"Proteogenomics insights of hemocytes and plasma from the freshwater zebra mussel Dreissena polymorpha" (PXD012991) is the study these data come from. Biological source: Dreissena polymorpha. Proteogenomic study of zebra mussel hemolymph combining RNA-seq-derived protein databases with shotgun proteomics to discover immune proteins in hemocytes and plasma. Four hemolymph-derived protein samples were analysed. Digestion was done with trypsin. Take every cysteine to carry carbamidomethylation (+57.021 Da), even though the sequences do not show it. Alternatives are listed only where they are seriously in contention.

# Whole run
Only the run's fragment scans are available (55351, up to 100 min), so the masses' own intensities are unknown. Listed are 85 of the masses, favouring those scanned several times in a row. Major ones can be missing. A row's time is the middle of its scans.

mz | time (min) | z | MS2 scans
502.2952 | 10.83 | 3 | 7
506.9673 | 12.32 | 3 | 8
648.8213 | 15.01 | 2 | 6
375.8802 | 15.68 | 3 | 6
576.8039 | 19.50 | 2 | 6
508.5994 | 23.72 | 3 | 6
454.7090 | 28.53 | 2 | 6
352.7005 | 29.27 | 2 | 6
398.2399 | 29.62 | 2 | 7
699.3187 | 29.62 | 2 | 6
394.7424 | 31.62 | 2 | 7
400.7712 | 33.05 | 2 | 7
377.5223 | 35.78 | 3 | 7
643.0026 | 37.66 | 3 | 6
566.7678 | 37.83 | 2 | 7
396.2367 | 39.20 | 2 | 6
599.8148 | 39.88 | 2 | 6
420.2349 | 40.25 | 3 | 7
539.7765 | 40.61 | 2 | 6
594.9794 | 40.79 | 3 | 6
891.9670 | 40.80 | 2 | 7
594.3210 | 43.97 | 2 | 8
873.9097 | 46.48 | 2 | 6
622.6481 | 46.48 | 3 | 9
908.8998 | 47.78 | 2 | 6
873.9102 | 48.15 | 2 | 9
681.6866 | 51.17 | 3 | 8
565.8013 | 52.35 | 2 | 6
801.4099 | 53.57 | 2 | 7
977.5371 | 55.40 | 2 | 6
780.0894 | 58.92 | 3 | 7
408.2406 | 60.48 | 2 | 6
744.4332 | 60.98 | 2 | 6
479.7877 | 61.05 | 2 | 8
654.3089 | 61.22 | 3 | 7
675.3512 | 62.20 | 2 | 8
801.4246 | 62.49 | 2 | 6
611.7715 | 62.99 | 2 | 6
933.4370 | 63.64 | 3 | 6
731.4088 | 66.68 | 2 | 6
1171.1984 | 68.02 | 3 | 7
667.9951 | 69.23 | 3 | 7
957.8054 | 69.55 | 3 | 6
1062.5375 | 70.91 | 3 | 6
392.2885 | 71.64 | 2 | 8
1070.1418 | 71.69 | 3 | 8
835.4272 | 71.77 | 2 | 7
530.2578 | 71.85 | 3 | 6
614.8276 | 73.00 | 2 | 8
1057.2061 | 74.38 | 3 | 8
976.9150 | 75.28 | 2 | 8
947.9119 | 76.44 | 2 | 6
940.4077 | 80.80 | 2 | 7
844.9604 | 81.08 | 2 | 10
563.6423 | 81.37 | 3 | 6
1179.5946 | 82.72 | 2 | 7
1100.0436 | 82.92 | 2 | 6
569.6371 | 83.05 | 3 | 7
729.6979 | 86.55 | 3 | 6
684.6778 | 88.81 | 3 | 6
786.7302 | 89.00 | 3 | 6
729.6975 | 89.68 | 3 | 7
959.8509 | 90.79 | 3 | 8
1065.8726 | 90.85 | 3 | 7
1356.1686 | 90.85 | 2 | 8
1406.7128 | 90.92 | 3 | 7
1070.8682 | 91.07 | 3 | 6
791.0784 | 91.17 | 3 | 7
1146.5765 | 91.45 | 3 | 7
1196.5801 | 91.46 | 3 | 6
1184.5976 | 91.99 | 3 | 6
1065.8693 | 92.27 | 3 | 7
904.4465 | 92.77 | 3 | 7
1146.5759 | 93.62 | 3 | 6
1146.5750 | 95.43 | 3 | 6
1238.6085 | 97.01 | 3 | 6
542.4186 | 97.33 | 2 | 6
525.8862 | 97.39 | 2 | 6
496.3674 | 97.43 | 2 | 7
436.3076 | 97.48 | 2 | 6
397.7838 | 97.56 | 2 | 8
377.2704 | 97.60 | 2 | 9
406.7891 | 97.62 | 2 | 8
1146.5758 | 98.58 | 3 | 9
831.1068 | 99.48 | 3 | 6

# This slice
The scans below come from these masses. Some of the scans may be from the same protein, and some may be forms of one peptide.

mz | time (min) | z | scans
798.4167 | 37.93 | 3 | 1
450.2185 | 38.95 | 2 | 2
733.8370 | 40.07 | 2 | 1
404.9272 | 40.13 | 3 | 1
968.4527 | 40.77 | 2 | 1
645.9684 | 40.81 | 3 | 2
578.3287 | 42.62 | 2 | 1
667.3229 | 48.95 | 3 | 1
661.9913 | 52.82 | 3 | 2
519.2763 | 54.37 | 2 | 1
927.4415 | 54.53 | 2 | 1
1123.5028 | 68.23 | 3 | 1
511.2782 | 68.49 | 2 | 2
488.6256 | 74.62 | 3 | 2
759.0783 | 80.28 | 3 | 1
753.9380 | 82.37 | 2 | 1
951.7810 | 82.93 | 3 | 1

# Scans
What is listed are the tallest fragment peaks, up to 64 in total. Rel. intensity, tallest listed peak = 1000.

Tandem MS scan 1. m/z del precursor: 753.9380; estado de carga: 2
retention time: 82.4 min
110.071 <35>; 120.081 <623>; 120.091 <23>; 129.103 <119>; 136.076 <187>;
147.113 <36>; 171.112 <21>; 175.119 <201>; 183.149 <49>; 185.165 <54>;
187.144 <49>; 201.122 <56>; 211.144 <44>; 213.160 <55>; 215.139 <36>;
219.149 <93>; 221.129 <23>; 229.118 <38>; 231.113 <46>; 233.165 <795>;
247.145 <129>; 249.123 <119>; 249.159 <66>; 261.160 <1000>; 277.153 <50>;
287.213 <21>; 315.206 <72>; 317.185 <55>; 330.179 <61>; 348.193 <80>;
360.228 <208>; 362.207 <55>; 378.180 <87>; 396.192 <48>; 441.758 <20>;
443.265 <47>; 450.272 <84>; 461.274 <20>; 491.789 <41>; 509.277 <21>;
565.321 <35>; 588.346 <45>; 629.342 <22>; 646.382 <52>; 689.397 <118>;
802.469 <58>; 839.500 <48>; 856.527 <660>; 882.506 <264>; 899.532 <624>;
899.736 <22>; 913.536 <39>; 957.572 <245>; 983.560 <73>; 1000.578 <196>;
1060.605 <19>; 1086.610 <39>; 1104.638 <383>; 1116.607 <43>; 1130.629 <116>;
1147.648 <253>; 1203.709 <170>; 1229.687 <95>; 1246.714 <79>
Fragment assignments:
- 175.119: y1
- 588.346: y4
- 689.397: y5
- 899.532: y7
- 450.272: y7^2
- 1000.578: y8
- 1147.648: y9
- 1246.714: y10
- 261.160: b2
- 360.228: b3
- 882.506: y7-NH3
- 441.758: y7-NH3^2
- 983.560: y8-NH3
- 491.789: y8-H2O^2
- 1130.629: y9-NH3
- 565.321: y9-H2O^2
- 1229.687: y10-NH3
- 233.165: a2
- 183.149: PL-CO internal
- 185.165: LV-CO internal
- 187.144: LT-CO internal
- 211.144: PL internal
- 213.160: LV internal
- 215.139: LT internal
- 219.149: VF-CO internal
- 221.129: FT-CO internal
- 231.113: FT-H2O internal
- 247.145: VF internal
- 249.123: FT internal
- 330.179: VFT-H2O internal
- 348.193: VFT internal
- 461.274: LVFT internal
- 120.081: immonium F
Putative IDs:
1. FLVFTPLTELK(carb)R, probability 0.90
Protein: ATP-dependent 6-phosphofructokinase (DPMN_022614, A0A9D4NMT4)

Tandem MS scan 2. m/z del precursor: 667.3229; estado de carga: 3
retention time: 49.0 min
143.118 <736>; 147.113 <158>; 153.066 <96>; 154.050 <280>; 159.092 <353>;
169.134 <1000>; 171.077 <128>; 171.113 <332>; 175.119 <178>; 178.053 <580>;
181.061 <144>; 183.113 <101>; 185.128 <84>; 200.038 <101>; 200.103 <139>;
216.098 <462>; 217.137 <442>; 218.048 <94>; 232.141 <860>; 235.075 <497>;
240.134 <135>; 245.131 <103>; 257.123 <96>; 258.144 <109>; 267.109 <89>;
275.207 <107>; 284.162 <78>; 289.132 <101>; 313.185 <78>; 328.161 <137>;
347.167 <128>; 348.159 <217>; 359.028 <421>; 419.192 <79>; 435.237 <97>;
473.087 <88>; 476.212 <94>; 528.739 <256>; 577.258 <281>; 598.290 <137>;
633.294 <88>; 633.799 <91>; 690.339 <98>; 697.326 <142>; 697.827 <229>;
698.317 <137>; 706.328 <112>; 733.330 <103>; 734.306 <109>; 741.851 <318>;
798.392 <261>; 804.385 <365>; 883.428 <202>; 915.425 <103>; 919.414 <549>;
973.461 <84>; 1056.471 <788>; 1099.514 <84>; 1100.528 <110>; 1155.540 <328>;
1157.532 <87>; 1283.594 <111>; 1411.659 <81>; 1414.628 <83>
Fragment assignments:
- 175.119: y1
- 232.141: y2
- 347.167: y3
- 476.212: y4
- 577.258: y5
- 289.132: y5^2
- 690.339: y6
- 804.385: y7
- 919.414: y8
- 1056.471: y9
- 528.739: y9^2
- 1155.540: y10
- 1283.594: y11
- 1411.659: y12
- 706.328: y12^2
- 741.851: y13^2
- 798.392: y14^2
- 915.425: y16^2
- 171.113: b2
- 258.144: b3
- 633.294: y11-H2O^2
- 697.326: y12-H2O^2
- 733.330: y13-NH3^2
- 883.428: y16-CH4SO^2
- 240.134: b3-H2O
- 143.118: a2
- 185.128: LA internal
- 200.103: AQ internal
- 235.075: SM(ox) internal
- 257.123: QQ internal
- 313.185: LAQ internal
- 328.161: AQQ internal
- 348.159: SM(ox)L internal
- 633.799: y11-H2O^2 iso1
- 697.827: y12-H2O^2 iso1
Putative IDs:
1. AVSM(ox)LAQQVHDNLTEDGR, probability 0.99
Protein: ATP-dependent 6-phosphofructokinase (DPMN_022614, A0A9D4NMT4)

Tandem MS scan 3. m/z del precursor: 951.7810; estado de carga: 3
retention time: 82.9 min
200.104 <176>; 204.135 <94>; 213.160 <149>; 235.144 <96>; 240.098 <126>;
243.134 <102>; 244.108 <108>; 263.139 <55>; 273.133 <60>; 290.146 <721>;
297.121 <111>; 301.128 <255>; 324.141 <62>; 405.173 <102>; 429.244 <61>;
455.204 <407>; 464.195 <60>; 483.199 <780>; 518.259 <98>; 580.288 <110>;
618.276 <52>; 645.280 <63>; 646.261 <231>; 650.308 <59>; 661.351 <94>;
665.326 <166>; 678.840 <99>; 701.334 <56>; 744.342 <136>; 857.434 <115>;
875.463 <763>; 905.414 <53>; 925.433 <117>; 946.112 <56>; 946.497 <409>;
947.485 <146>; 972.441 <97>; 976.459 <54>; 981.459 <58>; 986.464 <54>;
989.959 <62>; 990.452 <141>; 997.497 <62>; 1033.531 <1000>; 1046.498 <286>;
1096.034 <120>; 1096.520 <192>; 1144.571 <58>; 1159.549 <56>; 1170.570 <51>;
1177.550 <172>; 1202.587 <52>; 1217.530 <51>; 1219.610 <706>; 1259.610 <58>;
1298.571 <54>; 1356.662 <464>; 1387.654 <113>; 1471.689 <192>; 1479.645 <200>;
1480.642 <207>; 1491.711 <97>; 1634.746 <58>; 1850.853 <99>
Fragment assignments:
- 290.146: y2
- 405.173: y3
- 518.259: y4
- 665.326: y5
- 875.463: y7
- 946.497: y8
- 1033.531: y9
- 1219.610: y10
- 1356.662: y11
- 678.840: y11^2
- 1471.689: y12
- 925.433: y15^2
- 989.959: y16^2
- 1046.498: y17^2
- 1096.034: y18^2
- 1177.550: y19^2
- 200.104: b2
- 1634.746: b14
- 1202.587: y10-NH3
- 240.098: b3-NH3
- 297.121: b4-NH3
- 483.199: b5-NH3
- 645.280: b6-H2O
- 646.261: b6-NH3
- 744.342: b7-H2O
- 857.434: b8-H2O
- 986.464: b9-H2O
- 1479.645: b13-H2O
- 1480.642: b13-NH3
- 1159.549: b20-H2O^2
- 946.112: precursor-NH3^3
- 213.160: VL internal
- 235.144: YV-CO internal
- 243.134: LE internal
- 244.108: GW internal
- 263.139: YV internal
- 301.128: GGW internal
- 464.195: GGWY internal
Putative IDs:
1. QAGGWYVLETNYDHWSAPLFLDDR, probability 0.99
Protein: Acid ceramidase (DPMN_108681, A0A9D4K9A5)

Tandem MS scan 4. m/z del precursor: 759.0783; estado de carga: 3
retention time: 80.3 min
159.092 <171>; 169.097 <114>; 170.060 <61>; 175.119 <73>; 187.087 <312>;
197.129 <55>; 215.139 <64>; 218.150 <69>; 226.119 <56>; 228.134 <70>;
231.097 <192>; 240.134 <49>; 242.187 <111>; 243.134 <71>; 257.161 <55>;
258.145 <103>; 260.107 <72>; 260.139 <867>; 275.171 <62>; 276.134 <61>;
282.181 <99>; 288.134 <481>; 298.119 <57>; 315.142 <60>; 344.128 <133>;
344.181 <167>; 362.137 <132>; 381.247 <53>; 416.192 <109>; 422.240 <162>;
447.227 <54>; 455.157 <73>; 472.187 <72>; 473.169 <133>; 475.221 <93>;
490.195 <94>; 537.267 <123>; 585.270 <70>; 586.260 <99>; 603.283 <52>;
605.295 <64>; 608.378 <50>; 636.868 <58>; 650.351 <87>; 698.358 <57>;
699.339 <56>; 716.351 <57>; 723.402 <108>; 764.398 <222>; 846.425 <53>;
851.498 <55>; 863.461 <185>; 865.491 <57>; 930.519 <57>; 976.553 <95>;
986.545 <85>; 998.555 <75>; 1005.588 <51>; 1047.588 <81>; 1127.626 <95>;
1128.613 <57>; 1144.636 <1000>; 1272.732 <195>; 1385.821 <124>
Fragment assignments:
- 275.171: y2
- 422.240: y3
- 537.267: y4
- 650.351: y5
- 764.398: y6
- 863.461: y7
- 976.553: y8
- 1047.588: y9
- 1144.636: y10
- 1272.732: y11
- 636.868: y11^2
- 1385.821: y12
- 930.519: y16^2
- 288.134: b2
- 416.192: b3
- 257.161: y2-H2O
- 258.145: y2-NH3
- 260.139: a2
- 169.097: PA internal
- 215.139: EI-CO internal
- 228.134: NL internal
- 231.097: TE internal
- 242.187: LK internal
- 243.134: EI internal
- 260.107: QM internal
- 276.134: FQ internal
- 282.181: PAI internal
- 315.142: WQ internal
- 344.128: MTE-H2O internal
- 344.181: TEI internal
- 362.137: MTE internal
- 381.247: PAIV internal
- 475.221: MTEI internal
- 490.195: QMTE internal
- 608.378: PAIVNL internal
- 159.092: immonium W
Putative IDs:
1. TWQMTEILKPAIVNLDFQK, probability 0.99
Protein: Acid ceramidase (DPMN_108681, A0A9D4K9A5)

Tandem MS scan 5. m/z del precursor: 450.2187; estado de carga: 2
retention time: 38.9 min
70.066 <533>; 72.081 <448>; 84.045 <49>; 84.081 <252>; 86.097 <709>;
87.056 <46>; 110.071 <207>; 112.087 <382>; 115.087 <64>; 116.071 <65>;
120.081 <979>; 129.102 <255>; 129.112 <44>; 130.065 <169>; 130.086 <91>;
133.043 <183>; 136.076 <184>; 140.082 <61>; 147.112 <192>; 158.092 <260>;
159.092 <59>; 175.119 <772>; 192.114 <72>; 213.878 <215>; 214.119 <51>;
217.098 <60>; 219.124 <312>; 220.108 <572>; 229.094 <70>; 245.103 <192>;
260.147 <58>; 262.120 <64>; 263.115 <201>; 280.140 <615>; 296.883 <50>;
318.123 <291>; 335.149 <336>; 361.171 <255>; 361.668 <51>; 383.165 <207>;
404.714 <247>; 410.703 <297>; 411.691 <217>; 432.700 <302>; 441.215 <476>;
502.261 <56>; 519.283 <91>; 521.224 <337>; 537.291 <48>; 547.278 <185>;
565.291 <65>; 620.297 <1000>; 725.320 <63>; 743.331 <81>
Fragment assignments: no ion series assigned
Putative IDs: no reliable match

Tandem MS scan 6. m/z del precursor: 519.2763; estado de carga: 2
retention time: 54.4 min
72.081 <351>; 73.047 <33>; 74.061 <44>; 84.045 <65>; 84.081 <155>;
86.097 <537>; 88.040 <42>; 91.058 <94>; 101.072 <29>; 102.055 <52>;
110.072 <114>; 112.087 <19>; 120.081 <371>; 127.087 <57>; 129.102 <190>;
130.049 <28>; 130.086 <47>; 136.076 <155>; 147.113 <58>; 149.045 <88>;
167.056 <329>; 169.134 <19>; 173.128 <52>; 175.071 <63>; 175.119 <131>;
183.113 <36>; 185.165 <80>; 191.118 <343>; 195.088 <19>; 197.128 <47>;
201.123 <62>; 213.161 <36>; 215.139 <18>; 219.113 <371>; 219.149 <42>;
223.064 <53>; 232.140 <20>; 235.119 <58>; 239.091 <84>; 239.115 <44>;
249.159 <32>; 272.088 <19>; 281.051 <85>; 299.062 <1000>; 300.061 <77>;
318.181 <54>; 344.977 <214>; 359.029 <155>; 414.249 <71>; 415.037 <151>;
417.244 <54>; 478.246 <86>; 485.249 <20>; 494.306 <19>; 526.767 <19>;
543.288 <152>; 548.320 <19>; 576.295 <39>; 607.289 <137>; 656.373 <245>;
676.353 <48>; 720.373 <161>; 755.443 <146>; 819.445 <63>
Fragment assignments:
- 175.119: y1
- 232.140: y2
- 478.246: y4
- 607.289: y5
- 720.373: y6
- 819.445: y7
- 219.113: b2
- 318.181: b3
- 414.249: y4-CH4SO
- 543.288: y5-CH4SO
- 656.373: y6-CH4SO
- 755.443: y7-CH4SO
- 191.118: a2
- 72.081: immonium V
- 84.045: immonium E-H2O
- 86.097: immonium L/I
- 102.055: immonium E
- 112.087: immonium R-NH3
- 120.081: immonium F
Putative IDs:
1. AFVLEVM(ox)GR, probability 0.99
Protein: ATP-dependent 6-phosphofructokinase (DPMN_022614, A0A9D4NMT4)

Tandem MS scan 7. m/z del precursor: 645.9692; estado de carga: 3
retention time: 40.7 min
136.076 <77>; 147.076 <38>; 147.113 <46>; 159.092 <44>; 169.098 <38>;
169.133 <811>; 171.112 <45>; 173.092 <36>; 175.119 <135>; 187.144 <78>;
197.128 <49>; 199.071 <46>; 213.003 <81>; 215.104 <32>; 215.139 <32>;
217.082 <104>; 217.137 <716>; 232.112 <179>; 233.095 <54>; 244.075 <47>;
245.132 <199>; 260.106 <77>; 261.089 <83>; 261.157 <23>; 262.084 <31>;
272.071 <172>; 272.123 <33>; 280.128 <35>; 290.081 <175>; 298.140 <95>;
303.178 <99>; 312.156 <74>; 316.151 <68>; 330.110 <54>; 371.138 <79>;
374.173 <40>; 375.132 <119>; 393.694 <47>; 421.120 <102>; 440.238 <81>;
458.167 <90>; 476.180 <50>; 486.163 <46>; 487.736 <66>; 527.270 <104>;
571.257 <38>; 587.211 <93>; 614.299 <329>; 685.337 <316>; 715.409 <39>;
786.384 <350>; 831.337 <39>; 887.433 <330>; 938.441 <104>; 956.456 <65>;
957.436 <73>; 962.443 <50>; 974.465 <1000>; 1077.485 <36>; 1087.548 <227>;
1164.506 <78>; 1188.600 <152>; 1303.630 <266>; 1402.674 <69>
Fragment assignments:
- 175.119: y1
- 303.178: y2
- 440.238: y3
- 527.270: y4
- 614.299: y5
- 685.337: y6
- 786.384: y7
- 393.694: y7^2
- 887.433: y8
- 974.465: y9
- 487.736: y9^2
- 1087.548: y10
- 1188.600: y11
- 1303.630: y12
- 245.132: b2
- 374.173: b3
- 962.443: b8
- 956.456: y9-H2O
- 957.436: y9-NH3
- 831.337: b7-H2O
- 217.137: a2
- 173.092: TA internal
- 187.144: TI-CO internal
- 197.128: TI-H2O internal
- 199.071: DT-H2O internal
- 215.104: VD internal
- 215.139: TI internal
- 217.082: DT internal
- 232.112: CV-CO internal
- 233.095: ME-CO internal
- 260.106: CV internal
- 261.089: ME internal
- 262.084: EC-CO internal
- 272.071: EC-H2O internal
- 290.081: EC internal
- 298.140: VDT-H2O internal
- 316.151: VDT internal
- 375.132: CVD internal
- 421.120: MEC internal
- 476.180: CVDT internal
Putative IDs:
1. IMECVDTISTTASSHQR, probability 0.99
Protein: ATP-dependent 6-phosphofructokinase (DPMN_022614, A0A9D4NMT4)

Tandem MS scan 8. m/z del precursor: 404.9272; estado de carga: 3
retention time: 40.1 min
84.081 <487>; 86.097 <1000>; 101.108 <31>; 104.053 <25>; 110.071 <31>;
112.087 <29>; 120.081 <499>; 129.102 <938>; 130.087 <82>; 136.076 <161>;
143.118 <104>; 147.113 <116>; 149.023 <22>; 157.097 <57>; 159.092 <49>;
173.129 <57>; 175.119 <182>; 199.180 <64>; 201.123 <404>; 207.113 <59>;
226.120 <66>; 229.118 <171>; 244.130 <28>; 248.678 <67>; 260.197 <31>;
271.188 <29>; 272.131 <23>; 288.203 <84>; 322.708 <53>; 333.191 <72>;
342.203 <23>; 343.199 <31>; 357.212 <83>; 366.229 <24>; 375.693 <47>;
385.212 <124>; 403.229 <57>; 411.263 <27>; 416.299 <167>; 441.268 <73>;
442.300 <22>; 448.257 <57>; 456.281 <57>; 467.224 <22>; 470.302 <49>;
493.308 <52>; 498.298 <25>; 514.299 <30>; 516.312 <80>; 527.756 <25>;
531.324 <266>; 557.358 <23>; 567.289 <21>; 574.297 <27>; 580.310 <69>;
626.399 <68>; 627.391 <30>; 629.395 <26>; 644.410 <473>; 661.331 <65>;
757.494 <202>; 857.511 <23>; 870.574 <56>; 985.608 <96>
Fragment assignments:
- 147.113: y1
- 260.197: y2
- 416.299: y3
- 531.324: y4
- 644.410: y5
- 322.708: y5^2
- 757.494: y6
- 870.574: y7
- 985.608: y8
- 493.308: y8^2
- 557.358: y9^2
- 343.199: b3
- 456.281: b4
- 129.102: y1-H2O
- 130.087: y1-NH3
- 514.299: y4-NH3
- 626.399: y5-H2O
- 627.391: y5-NH3
- 342.203: DLI internal
- 357.212: KDL internal
- 84.081: immonium K-NH3
- 86.097: immonium L/I
- 101.108: immonium K
- 112.087: immonium R-NH3
Putative IDs:
1. VKDLIIDRLK, probability 0.99
Protein: ATP-dependent 6-phosphofructokinase (DPMN_022614, A0A9D4NMT4)

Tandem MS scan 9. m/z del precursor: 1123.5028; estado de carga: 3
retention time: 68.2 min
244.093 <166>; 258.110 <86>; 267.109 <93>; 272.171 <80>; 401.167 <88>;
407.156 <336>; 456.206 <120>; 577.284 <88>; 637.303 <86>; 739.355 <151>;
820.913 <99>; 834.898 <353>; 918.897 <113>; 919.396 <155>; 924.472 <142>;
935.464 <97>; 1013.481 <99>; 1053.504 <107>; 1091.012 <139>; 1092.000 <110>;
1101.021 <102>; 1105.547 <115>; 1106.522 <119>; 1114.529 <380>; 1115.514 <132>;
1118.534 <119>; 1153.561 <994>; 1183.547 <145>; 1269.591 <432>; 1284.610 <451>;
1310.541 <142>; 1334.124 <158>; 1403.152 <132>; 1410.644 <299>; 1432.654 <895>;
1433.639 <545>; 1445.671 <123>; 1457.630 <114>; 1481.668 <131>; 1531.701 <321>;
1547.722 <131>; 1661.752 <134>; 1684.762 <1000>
Fragment assignments:
- 739.355: y6
- 924.472: y8
- 1053.504: y9
- 1269.591: y11
- 1432.654: y12
- 834.898: y14^2
- 1445.671: y24^2
- 244.093: b2
- 407.156: b3
- 1310.541: b11
- 918.897: b15^2
- 919.396: b15^2 iso1
Putative IDs:
1. NEYASHNYTTEFIEHVYSEEGKGVFTCR selected as M+1, probability 0.60
2. NEYASHN(deam)YTTEFIEHVYSEEGKGVFTCR, probability 0.30
The 1 Da shift has two readings: isotope or deamidation.
Protein: ATP-dependent 6-phosphofructokinase (DPMN_022614, A0A9D4NMT4)

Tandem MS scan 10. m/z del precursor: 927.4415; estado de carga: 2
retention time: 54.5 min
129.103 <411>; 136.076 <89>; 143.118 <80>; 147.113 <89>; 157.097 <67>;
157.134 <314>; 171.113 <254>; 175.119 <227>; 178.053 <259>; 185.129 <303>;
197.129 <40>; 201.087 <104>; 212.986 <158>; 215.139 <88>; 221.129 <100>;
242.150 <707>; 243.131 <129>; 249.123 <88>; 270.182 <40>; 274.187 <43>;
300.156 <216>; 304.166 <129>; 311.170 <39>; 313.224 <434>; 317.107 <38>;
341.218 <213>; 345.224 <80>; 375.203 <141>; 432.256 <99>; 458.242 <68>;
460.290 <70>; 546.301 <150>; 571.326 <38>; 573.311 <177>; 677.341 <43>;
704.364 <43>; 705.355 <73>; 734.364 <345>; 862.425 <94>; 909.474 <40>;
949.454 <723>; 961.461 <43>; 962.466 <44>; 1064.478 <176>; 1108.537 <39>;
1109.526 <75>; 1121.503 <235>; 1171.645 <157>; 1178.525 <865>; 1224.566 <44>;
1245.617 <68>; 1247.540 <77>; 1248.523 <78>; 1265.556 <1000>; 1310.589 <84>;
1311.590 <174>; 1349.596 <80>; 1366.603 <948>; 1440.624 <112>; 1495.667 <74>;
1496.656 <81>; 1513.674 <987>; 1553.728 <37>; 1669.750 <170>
Fragment assignments:
- 175.119: y1
- 274.187: y2
- 345.224: y3
- 432.256: y4
- 546.301: y5
- 677.341: y6
- 734.364: y7
- 862.425: y8
- 949.454: y9
- 1064.478: y10
- 1121.503: y11
- 1178.525: y12
- 1265.556: y13
- 1366.603: y14
- 1513.674: y15
- 1669.750: y17
- 185.129: b2
- 242.150: b3
- 341.218: b4
- 1247.540: y13-H2O
- 1248.523: y13-NH3
- 1495.667: y15-H2O
- 1496.656: y15-NH3
- 571.326: b6-H2O
- 157.134: a2
- 313.224: a4
- 129.103: GV-CO internal
- 143.118: IG-CO internal
- 157.097: GV internal
- 171.113: IG internal
- 221.129: FT-CO internal
- 249.123: FT internal
- 270.182: IGV internal
- 304.166: GVF internal
- 317.107: SGGD internal
Putative IDs:
1. AIGVFTSGGDSQGMNSAVR, probability 0.99
Protein: ATP-dependent 6-phosphofructokinase (DPMN_022614, A0A9D4NMT4)

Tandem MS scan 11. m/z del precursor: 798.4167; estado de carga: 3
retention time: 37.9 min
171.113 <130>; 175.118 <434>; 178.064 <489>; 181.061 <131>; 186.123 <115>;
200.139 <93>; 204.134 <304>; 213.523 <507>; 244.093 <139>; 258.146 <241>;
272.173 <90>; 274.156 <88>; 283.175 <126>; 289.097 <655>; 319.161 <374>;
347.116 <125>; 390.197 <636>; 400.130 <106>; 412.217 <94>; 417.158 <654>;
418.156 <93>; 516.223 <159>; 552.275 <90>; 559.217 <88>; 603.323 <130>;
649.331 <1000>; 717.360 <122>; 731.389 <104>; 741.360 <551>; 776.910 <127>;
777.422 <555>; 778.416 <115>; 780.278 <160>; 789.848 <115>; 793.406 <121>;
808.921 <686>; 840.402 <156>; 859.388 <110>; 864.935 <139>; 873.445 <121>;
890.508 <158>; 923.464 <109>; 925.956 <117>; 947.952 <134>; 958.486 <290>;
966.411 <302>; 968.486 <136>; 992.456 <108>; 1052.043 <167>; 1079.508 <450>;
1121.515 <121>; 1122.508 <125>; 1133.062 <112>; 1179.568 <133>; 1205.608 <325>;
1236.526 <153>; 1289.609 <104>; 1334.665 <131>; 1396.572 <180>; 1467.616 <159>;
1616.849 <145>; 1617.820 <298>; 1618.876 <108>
Fragment assignments:
- 204.134: y2
- 552.275: y6
- 649.331: y7
- 890.508: y9
- 1205.608: y12
- 603.323: y12^2
- 1334.665: y13
- 873.445: y17^2
- 958.486: y19^2
- 1133.062: y22^2
- 777.422: b7
- 1616.849: b15
- 808.921: b15^2
- 186.123: y2-H2O
- 864.935: y17-NH3^2
- 274.156: b2-H2O
- 258.146: SVA internal
- 283.175: PGK internal
- 412.217: EPGK internal
Putative IDs:
1. KYSVAVEPGKEGEEIKPGSFGGK, probability 0.99
Protein: ATP-dependent 6-phosphofructokinase (DPMN_022614, A0A9D4NMT4)

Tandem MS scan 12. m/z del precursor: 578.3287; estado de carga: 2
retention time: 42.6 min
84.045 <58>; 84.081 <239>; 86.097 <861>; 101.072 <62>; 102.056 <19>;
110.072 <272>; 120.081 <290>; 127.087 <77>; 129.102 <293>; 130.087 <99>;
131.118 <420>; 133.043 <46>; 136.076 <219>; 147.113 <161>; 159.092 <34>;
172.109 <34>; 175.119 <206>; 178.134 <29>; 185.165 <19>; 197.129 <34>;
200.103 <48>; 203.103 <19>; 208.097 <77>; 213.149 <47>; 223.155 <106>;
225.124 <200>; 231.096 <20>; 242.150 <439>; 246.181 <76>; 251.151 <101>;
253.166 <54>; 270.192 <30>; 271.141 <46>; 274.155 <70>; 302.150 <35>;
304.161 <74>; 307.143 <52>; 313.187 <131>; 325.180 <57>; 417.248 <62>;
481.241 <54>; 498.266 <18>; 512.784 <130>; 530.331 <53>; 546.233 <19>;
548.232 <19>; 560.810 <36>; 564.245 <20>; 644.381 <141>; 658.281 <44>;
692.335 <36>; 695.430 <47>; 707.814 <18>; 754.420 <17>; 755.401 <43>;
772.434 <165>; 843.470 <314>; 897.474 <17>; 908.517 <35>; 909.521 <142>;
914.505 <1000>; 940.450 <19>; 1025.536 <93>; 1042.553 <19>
Fragment assignments:
- 175.119: y1
- 304.161: y2
- 417.248: y3
- 530.331: y4
- 644.381: y5
- 772.434: y6
- 843.470: y7
- 914.505: y8
- 1042.553: y9
- 242.150: b2
- 313.187: b3
- 754.420: y6-H2O
- 755.401: y6-NH3
- 897.474: y8-NH3
- 1025.536: y9-NH3
- 512.784: y9-H2O^2
- 225.124: b2-NH3
- 172.109: QA-CO internal
- 200.103: QA internal
- 271.141: QAA internal
- 84.045: immonium E-H2O
- 86.097: immonium L/I
- 101.072: immonium Q
- 102.056: immonium E
Putative IDs:
1. LQAAQNLIER, probability 0.99
Protein: ATP-dependent 6-phosphofructokinase (DPMN_022614, A0A9D4NMT4)

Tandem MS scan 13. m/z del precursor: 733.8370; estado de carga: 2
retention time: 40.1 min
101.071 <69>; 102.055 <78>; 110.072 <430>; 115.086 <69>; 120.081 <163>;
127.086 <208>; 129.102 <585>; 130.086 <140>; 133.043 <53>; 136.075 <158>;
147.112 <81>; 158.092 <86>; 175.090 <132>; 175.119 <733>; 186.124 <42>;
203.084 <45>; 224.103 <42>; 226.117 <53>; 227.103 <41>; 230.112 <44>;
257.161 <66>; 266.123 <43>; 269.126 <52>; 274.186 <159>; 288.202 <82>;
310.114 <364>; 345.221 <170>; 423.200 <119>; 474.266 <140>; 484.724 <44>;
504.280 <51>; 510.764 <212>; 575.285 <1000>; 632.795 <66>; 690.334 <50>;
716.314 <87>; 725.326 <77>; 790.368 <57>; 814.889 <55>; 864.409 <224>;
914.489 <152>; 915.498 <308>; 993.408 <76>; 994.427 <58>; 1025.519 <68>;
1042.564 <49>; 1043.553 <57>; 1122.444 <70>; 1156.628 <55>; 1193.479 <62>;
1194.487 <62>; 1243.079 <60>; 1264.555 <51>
Fragment assignments:
- 175.119: y1
- 274.186: y2
- 345.221: y3
- 474.266: y4
- 864.409: y7
- 510.764: y8^2
- 575.285: y9^2
- 632.795: y10^2
- 203.084: b2
- 993.408: b8
- 1122.444: b9
- 1193.479: b10
- 158.092: y1-NH3
- 257.161: y2-NH3
- 175.090: a2
- 725.326: precursor-NH3^2
- 102.055: immonium E
- 120.081: immonium F
- 1194.487: b10 iso1
Putative IDs:
1. AMDERNFEEAVR, probability 0.99
Protein: ATP-dependent 6-phosphofructokinase (DPMN_022614, A0A9D4NMT4)

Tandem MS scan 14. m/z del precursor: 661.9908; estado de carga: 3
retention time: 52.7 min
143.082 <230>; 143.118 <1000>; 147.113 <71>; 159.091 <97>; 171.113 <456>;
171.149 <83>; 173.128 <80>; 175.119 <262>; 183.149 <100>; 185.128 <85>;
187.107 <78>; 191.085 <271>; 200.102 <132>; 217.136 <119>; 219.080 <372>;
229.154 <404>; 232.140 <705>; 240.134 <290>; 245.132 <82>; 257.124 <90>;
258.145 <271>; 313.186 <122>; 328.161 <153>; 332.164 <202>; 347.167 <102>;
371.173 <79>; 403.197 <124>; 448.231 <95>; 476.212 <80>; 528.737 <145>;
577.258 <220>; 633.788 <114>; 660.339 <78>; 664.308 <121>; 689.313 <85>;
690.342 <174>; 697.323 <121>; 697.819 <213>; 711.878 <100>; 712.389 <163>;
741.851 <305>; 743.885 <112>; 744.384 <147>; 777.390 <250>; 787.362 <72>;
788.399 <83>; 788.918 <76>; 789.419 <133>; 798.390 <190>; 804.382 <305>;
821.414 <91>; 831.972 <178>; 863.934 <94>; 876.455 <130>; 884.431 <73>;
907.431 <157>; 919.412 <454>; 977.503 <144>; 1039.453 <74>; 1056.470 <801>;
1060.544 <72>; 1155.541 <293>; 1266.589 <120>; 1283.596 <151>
Against scan 2, this peptide measures about 16.00 Da lighter. The peaks in common include scan 2's y7, y8, y9, y9^2, y10, y11, y13^2 and y14^2. Shifted by that mass, divided by the ion's charge: scan 2's y16^2 to 907.431.
Fragment assignments:
- 175.119: y1
- 232.140: y2
- 347.167: y3
- 476.212: y4
- 577.258: y5
- 690.342: y6
- 804.382: y7
- 919.412: y8
- 1056.470: y9
- 528.737: y9^2
- 1155.541: y10
- 1283.596: y11
- 741.851: y13^2
- 798.390: y14^2
- 907.431: y16^2
- 171.113: b2
- 258.145: b3
- 787.362: y7-NH3
- 1039.453: y9-NH3
- 633.788: y11-NH3^2
- 697.323: y12-H2O^2
- 697.819: y12-NH3^2
- 240.134: b3-H2O
- 371.173: b4-H2O
- 143.118: a2
- 185.128: LA internal
- 187.107: VS internal
- 191.085: SM-CO internal
- 200.102: AQ internal
- 217.136: ML-CO internal
- 219.080: SM internal
- 245.132: ML internal
- 257.124: QQ internal
- 313.186: LAQ internal
- 328.161: AQQ internal
- 332.164: SML internal
Putative IDs:
1. AVSMLAQQVHDNLTEDGR, probability 0.99
Protein: ATP-dependent 6-phosphofructokinase (DPMN_022614, A0A9D4NMT4)
Probable co-eluting peptide: VVM(ox)TVLTDCIR, 2+, precursor 661.85. Ions: y3 448.231, y5 664.308, y6 777.390, y7 876.455, y8 977.503

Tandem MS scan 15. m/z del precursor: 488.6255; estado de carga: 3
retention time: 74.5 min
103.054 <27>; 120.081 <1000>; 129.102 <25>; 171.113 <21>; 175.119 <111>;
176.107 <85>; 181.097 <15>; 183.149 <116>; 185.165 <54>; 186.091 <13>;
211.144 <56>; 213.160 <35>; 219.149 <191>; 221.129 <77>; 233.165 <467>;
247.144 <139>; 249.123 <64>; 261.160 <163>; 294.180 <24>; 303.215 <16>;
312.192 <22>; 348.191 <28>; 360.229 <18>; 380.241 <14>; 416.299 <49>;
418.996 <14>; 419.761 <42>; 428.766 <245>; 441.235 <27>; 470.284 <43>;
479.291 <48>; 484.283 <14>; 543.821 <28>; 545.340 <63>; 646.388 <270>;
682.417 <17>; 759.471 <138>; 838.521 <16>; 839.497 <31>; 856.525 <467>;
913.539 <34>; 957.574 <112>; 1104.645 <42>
Against scan 1, the neutral mass is about 43.01 Da lighter. The peaks in common include scan 1's b2, b3 and y1. Moved by the same mass, divided by the ion's charge: scan 1's y4 to 545.340, y5 to 646.388, y7 to 856.525, y7^2 to 428.766, y8 to 957.574.
Fragment assignments:
- 175.119: y1
- 303.215: y2
- 416.299: y3
- 545.340: y4
- 646.388: y5
- 759.471: y6
- 380.241: y6^2
- 856.525: y7
- 428.766: y7^2
- 957.574: y8
- 479.291: y8^2
- 1104.645: y9
- 261.160: b2
- 360.229: b3
- 838.521: y7-H2O
- 839.497: y7-NH3
- 419.761: y7-H2O^2
- 470.284: y8-H2O^2
- 543.821: y9-H2O^2
- 233.165: a2
- 183.149: PL-CO internal
- 185.165: LV-CO internal
- 211.144: PL internal
- 213.160: LV internal
- 219.149: VF-CO internal
- 221.129: FT-CO internal
- 247.144: VF internal
- 249.123: FT internal
- 294.180: TPL-H2O internal
- 312.192: TPL internal
- 348.191: VFT internal
- 441.235: PLTE internal
- 682.417: PLTELK internal
- 120.081: immonium F
Putative IDs:
1. FLVFTPLTELKR, probability 0.99
Protein: ATP-dependent 6-phosphofructokinase (DPMN_022614, A0A9D4NMT4)

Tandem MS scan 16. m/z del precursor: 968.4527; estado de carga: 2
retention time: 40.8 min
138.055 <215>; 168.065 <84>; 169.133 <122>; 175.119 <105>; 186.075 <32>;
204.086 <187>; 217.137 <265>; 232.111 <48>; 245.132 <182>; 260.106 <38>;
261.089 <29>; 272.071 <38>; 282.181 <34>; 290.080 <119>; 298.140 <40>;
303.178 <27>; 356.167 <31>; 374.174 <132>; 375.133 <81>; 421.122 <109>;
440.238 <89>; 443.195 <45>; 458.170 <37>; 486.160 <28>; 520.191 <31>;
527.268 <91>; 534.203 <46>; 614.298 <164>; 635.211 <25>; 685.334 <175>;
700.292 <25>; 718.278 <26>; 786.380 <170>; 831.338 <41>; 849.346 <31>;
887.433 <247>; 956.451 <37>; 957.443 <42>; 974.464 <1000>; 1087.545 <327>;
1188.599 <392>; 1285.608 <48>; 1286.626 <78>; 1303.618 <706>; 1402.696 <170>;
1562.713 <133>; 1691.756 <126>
The same neutral mass as scan 7, in a different charge state and at about the same time. Shared peaks include that scan's y5, y6, y7, y8, y9, y10, y11 and y12.
Fragment assignments:
- 175.119: y1
- 303.178: y2
- 440.238: y3
- 527.268: y4
- 614.298: y5
- 685.334: y6
- 786.380: y7
- 887.433: y8
- 974.464: y9
- 1087.545: y10
- 1188.599: y11
- 1303.618: y12
- 1402.696: y13
- 1562.713: y14
- 1691.756: y15
- 245.132: b2
- 374.174: b3
- 534.203: b4
- 849.346: b7
- 956.451: y9-H2O
- 957.443: y9-NH3
- 1285.608: y12-H2O
- 356.167: b3-H2O
- 831.338: b7-H2O
- 217.137: a2
- 232.111: CV-CO internal
- 260.106: CV internal
- 261.089: ME internal
- 272.071: EC-H2O internal
- 290.080: EC internal
- 375.133: CVD internal
- 421.122: MEC internal
- 520.191: MECV internal
Putative IDs:
1. IMECVDTISTTASSHQR, probability 0.99
Protein: ATP-dependent 6-phosphofructokinase (DPMN_022614, A0A9D4NMT4)

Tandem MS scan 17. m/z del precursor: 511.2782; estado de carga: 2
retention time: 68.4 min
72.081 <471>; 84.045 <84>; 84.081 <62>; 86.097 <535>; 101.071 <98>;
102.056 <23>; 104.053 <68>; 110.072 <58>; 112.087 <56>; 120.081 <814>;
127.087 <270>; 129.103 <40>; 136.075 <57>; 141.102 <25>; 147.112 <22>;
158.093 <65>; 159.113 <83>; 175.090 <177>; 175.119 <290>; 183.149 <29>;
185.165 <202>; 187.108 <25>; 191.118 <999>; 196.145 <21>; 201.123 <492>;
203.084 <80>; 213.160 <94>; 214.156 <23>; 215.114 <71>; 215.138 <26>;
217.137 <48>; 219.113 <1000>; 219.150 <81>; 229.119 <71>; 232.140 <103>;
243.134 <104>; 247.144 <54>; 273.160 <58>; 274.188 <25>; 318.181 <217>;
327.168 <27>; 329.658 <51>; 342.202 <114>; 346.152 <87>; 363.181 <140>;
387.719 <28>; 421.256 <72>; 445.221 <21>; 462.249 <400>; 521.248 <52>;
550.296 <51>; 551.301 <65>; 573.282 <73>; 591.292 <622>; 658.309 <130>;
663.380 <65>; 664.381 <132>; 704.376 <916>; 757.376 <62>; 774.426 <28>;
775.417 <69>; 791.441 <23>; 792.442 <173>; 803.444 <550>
Compared with scan 6, the neutral mass is about 16.00 Da lighter. The peaks in common include that scan's b2, b3, y1 and y2. Shifted by that mass: scan 6's y4 to 462.249, y5 to 591.292, y6 to 704.376, y7 to 803.444.
Fragment assignments:
- 175.119: y1
- 232.140: y2
- 363.181: y3
- 462.249: y4
- 591.292: y5
- 704.376: y6
- 803.444: y7
- 219.113: b2
- 318.181: b3
- 158.093: y1-NH3
- 215.114: y2-NH3
- 346.152: y3-NH3
- 445.221: y4-NH3
- 573.282: y5-H2O
- 191.118: a2
- 185.165: VL-CO internal
- 213.160: VL internal
- 215.138: LE-CO internal
- 219.150: FV-CO internal
- 243.134: LE internal
- 247.144: FV internal
- 342.202: VLE internal
- 72.081: immonium V
- 84.045: immonium E-H2O
- 86.097: immonium L/I
- 102.056: immonium E
- 104.053: immonium M
- 112.087: immonium R-NH3
- 120.081: immonium F
Putative IDs:
1. AFVLEVMGR, probability 0.99
Protein: ATP-dependent 6-phosphofructokinase (DPMN_022614, A0A9D4NMT4)
Probable co-eluting peptide: DIQLEFVR, 2+, precursor 510.28. Ions: b2 229.119, y2 274.188, y3 421.256, y4 550.296, y5 663.380, y6 791.441

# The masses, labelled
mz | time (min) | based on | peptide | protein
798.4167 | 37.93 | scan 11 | KYSVAVEPGKEGEEIKPGSFGGK | ATP-dependent 6-phosphofructokinase (A0A9D4NMT4)
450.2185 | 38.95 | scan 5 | unknown | -
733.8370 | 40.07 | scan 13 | AMDERNFEEAVR | ATP-dependent 6-phosphofructokinase (A0A9D4NMT4)
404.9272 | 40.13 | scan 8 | VKDLIIDRLK | ATP-dependent 6-phosphofructokinase (A0A9D4NMT4)
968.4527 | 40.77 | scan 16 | IMECVDTISTTASSHQR | ATP-dependent 6-phosphofructokinase (A0A9D4NMT4)
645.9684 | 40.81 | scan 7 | IMECVDTISTTASSHQR | ATP-dependent 6-phosphofructokinase (A0A9D4NMT4)
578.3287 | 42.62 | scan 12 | LQAAQNLIER | ATP-dependent 6-phosphofructokinase (A0A9D4NMT4)
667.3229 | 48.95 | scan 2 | AVSM(ox)LAQQVHDNLTEDGR | ATP-dependent 6-phosphofructokinase (A0A9D4NMT4)
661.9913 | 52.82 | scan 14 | AVSMLAQQVHDNLTEDGR | ATP-dependent 6-phosphofructokinase (A0A9D4NMT4)
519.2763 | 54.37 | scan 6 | AFVLEVM(ox)GR | ATP-dependent 6-phosphofructokinase (A0A9D4NMT4)
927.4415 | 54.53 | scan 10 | AIGVFTSGGDSQGMNSAVR | ATP-dependent 6-phosphofructokinase (A0A9D4NMT4)
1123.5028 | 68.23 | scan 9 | NEYASHNYTTEFIEHVYSEEGKGVFTCR selected as M+1 (uncertain) | ATP-dependent 6-phosphofructokinase (A0A9D4NMT4)
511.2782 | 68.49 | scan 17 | AFVLEVMGR | ATP-dependent 6-phosphofructokinase (A0A9D4NMT4)
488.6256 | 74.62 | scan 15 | FLVFTPLTELKR | ATP-dependent 6-phosphofructokinase (A0A9D4NMT4)
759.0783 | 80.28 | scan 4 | TWQMTEILKPAIVNLDFQK | Acid ceramidase (A0A9D4K9A5)
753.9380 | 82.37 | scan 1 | FLVFTPLTELK(carb)R | ATP-dependent 6-phosphofructokinase (A0A9D4NMT4)
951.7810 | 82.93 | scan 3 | QAGGWYVLETNYDHWSAPLFLDDR | Acid ceramidase (A0A9D4K9A5)

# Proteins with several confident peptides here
- Scans 1, 2, 6, 7, 8, 9, 10, 11, 12, 13, 14, 15, 16 and 17: 10 peptides of ATP-dependent 6-phosphofructokinase (DPMN_022614, A0A9D4NMT4). These scans cover residues 10-51, 115-124, 201-226, 295-304, 377-388, 663-690, 718-735 and 753-764 of its 813 residues.
- Scans 3 and 4: 2 peptides of Acid ceramidase (DPMN_108681, A0A9D4K9A5). These scans cover residues 183-201 and 317-340 of its 402 residues.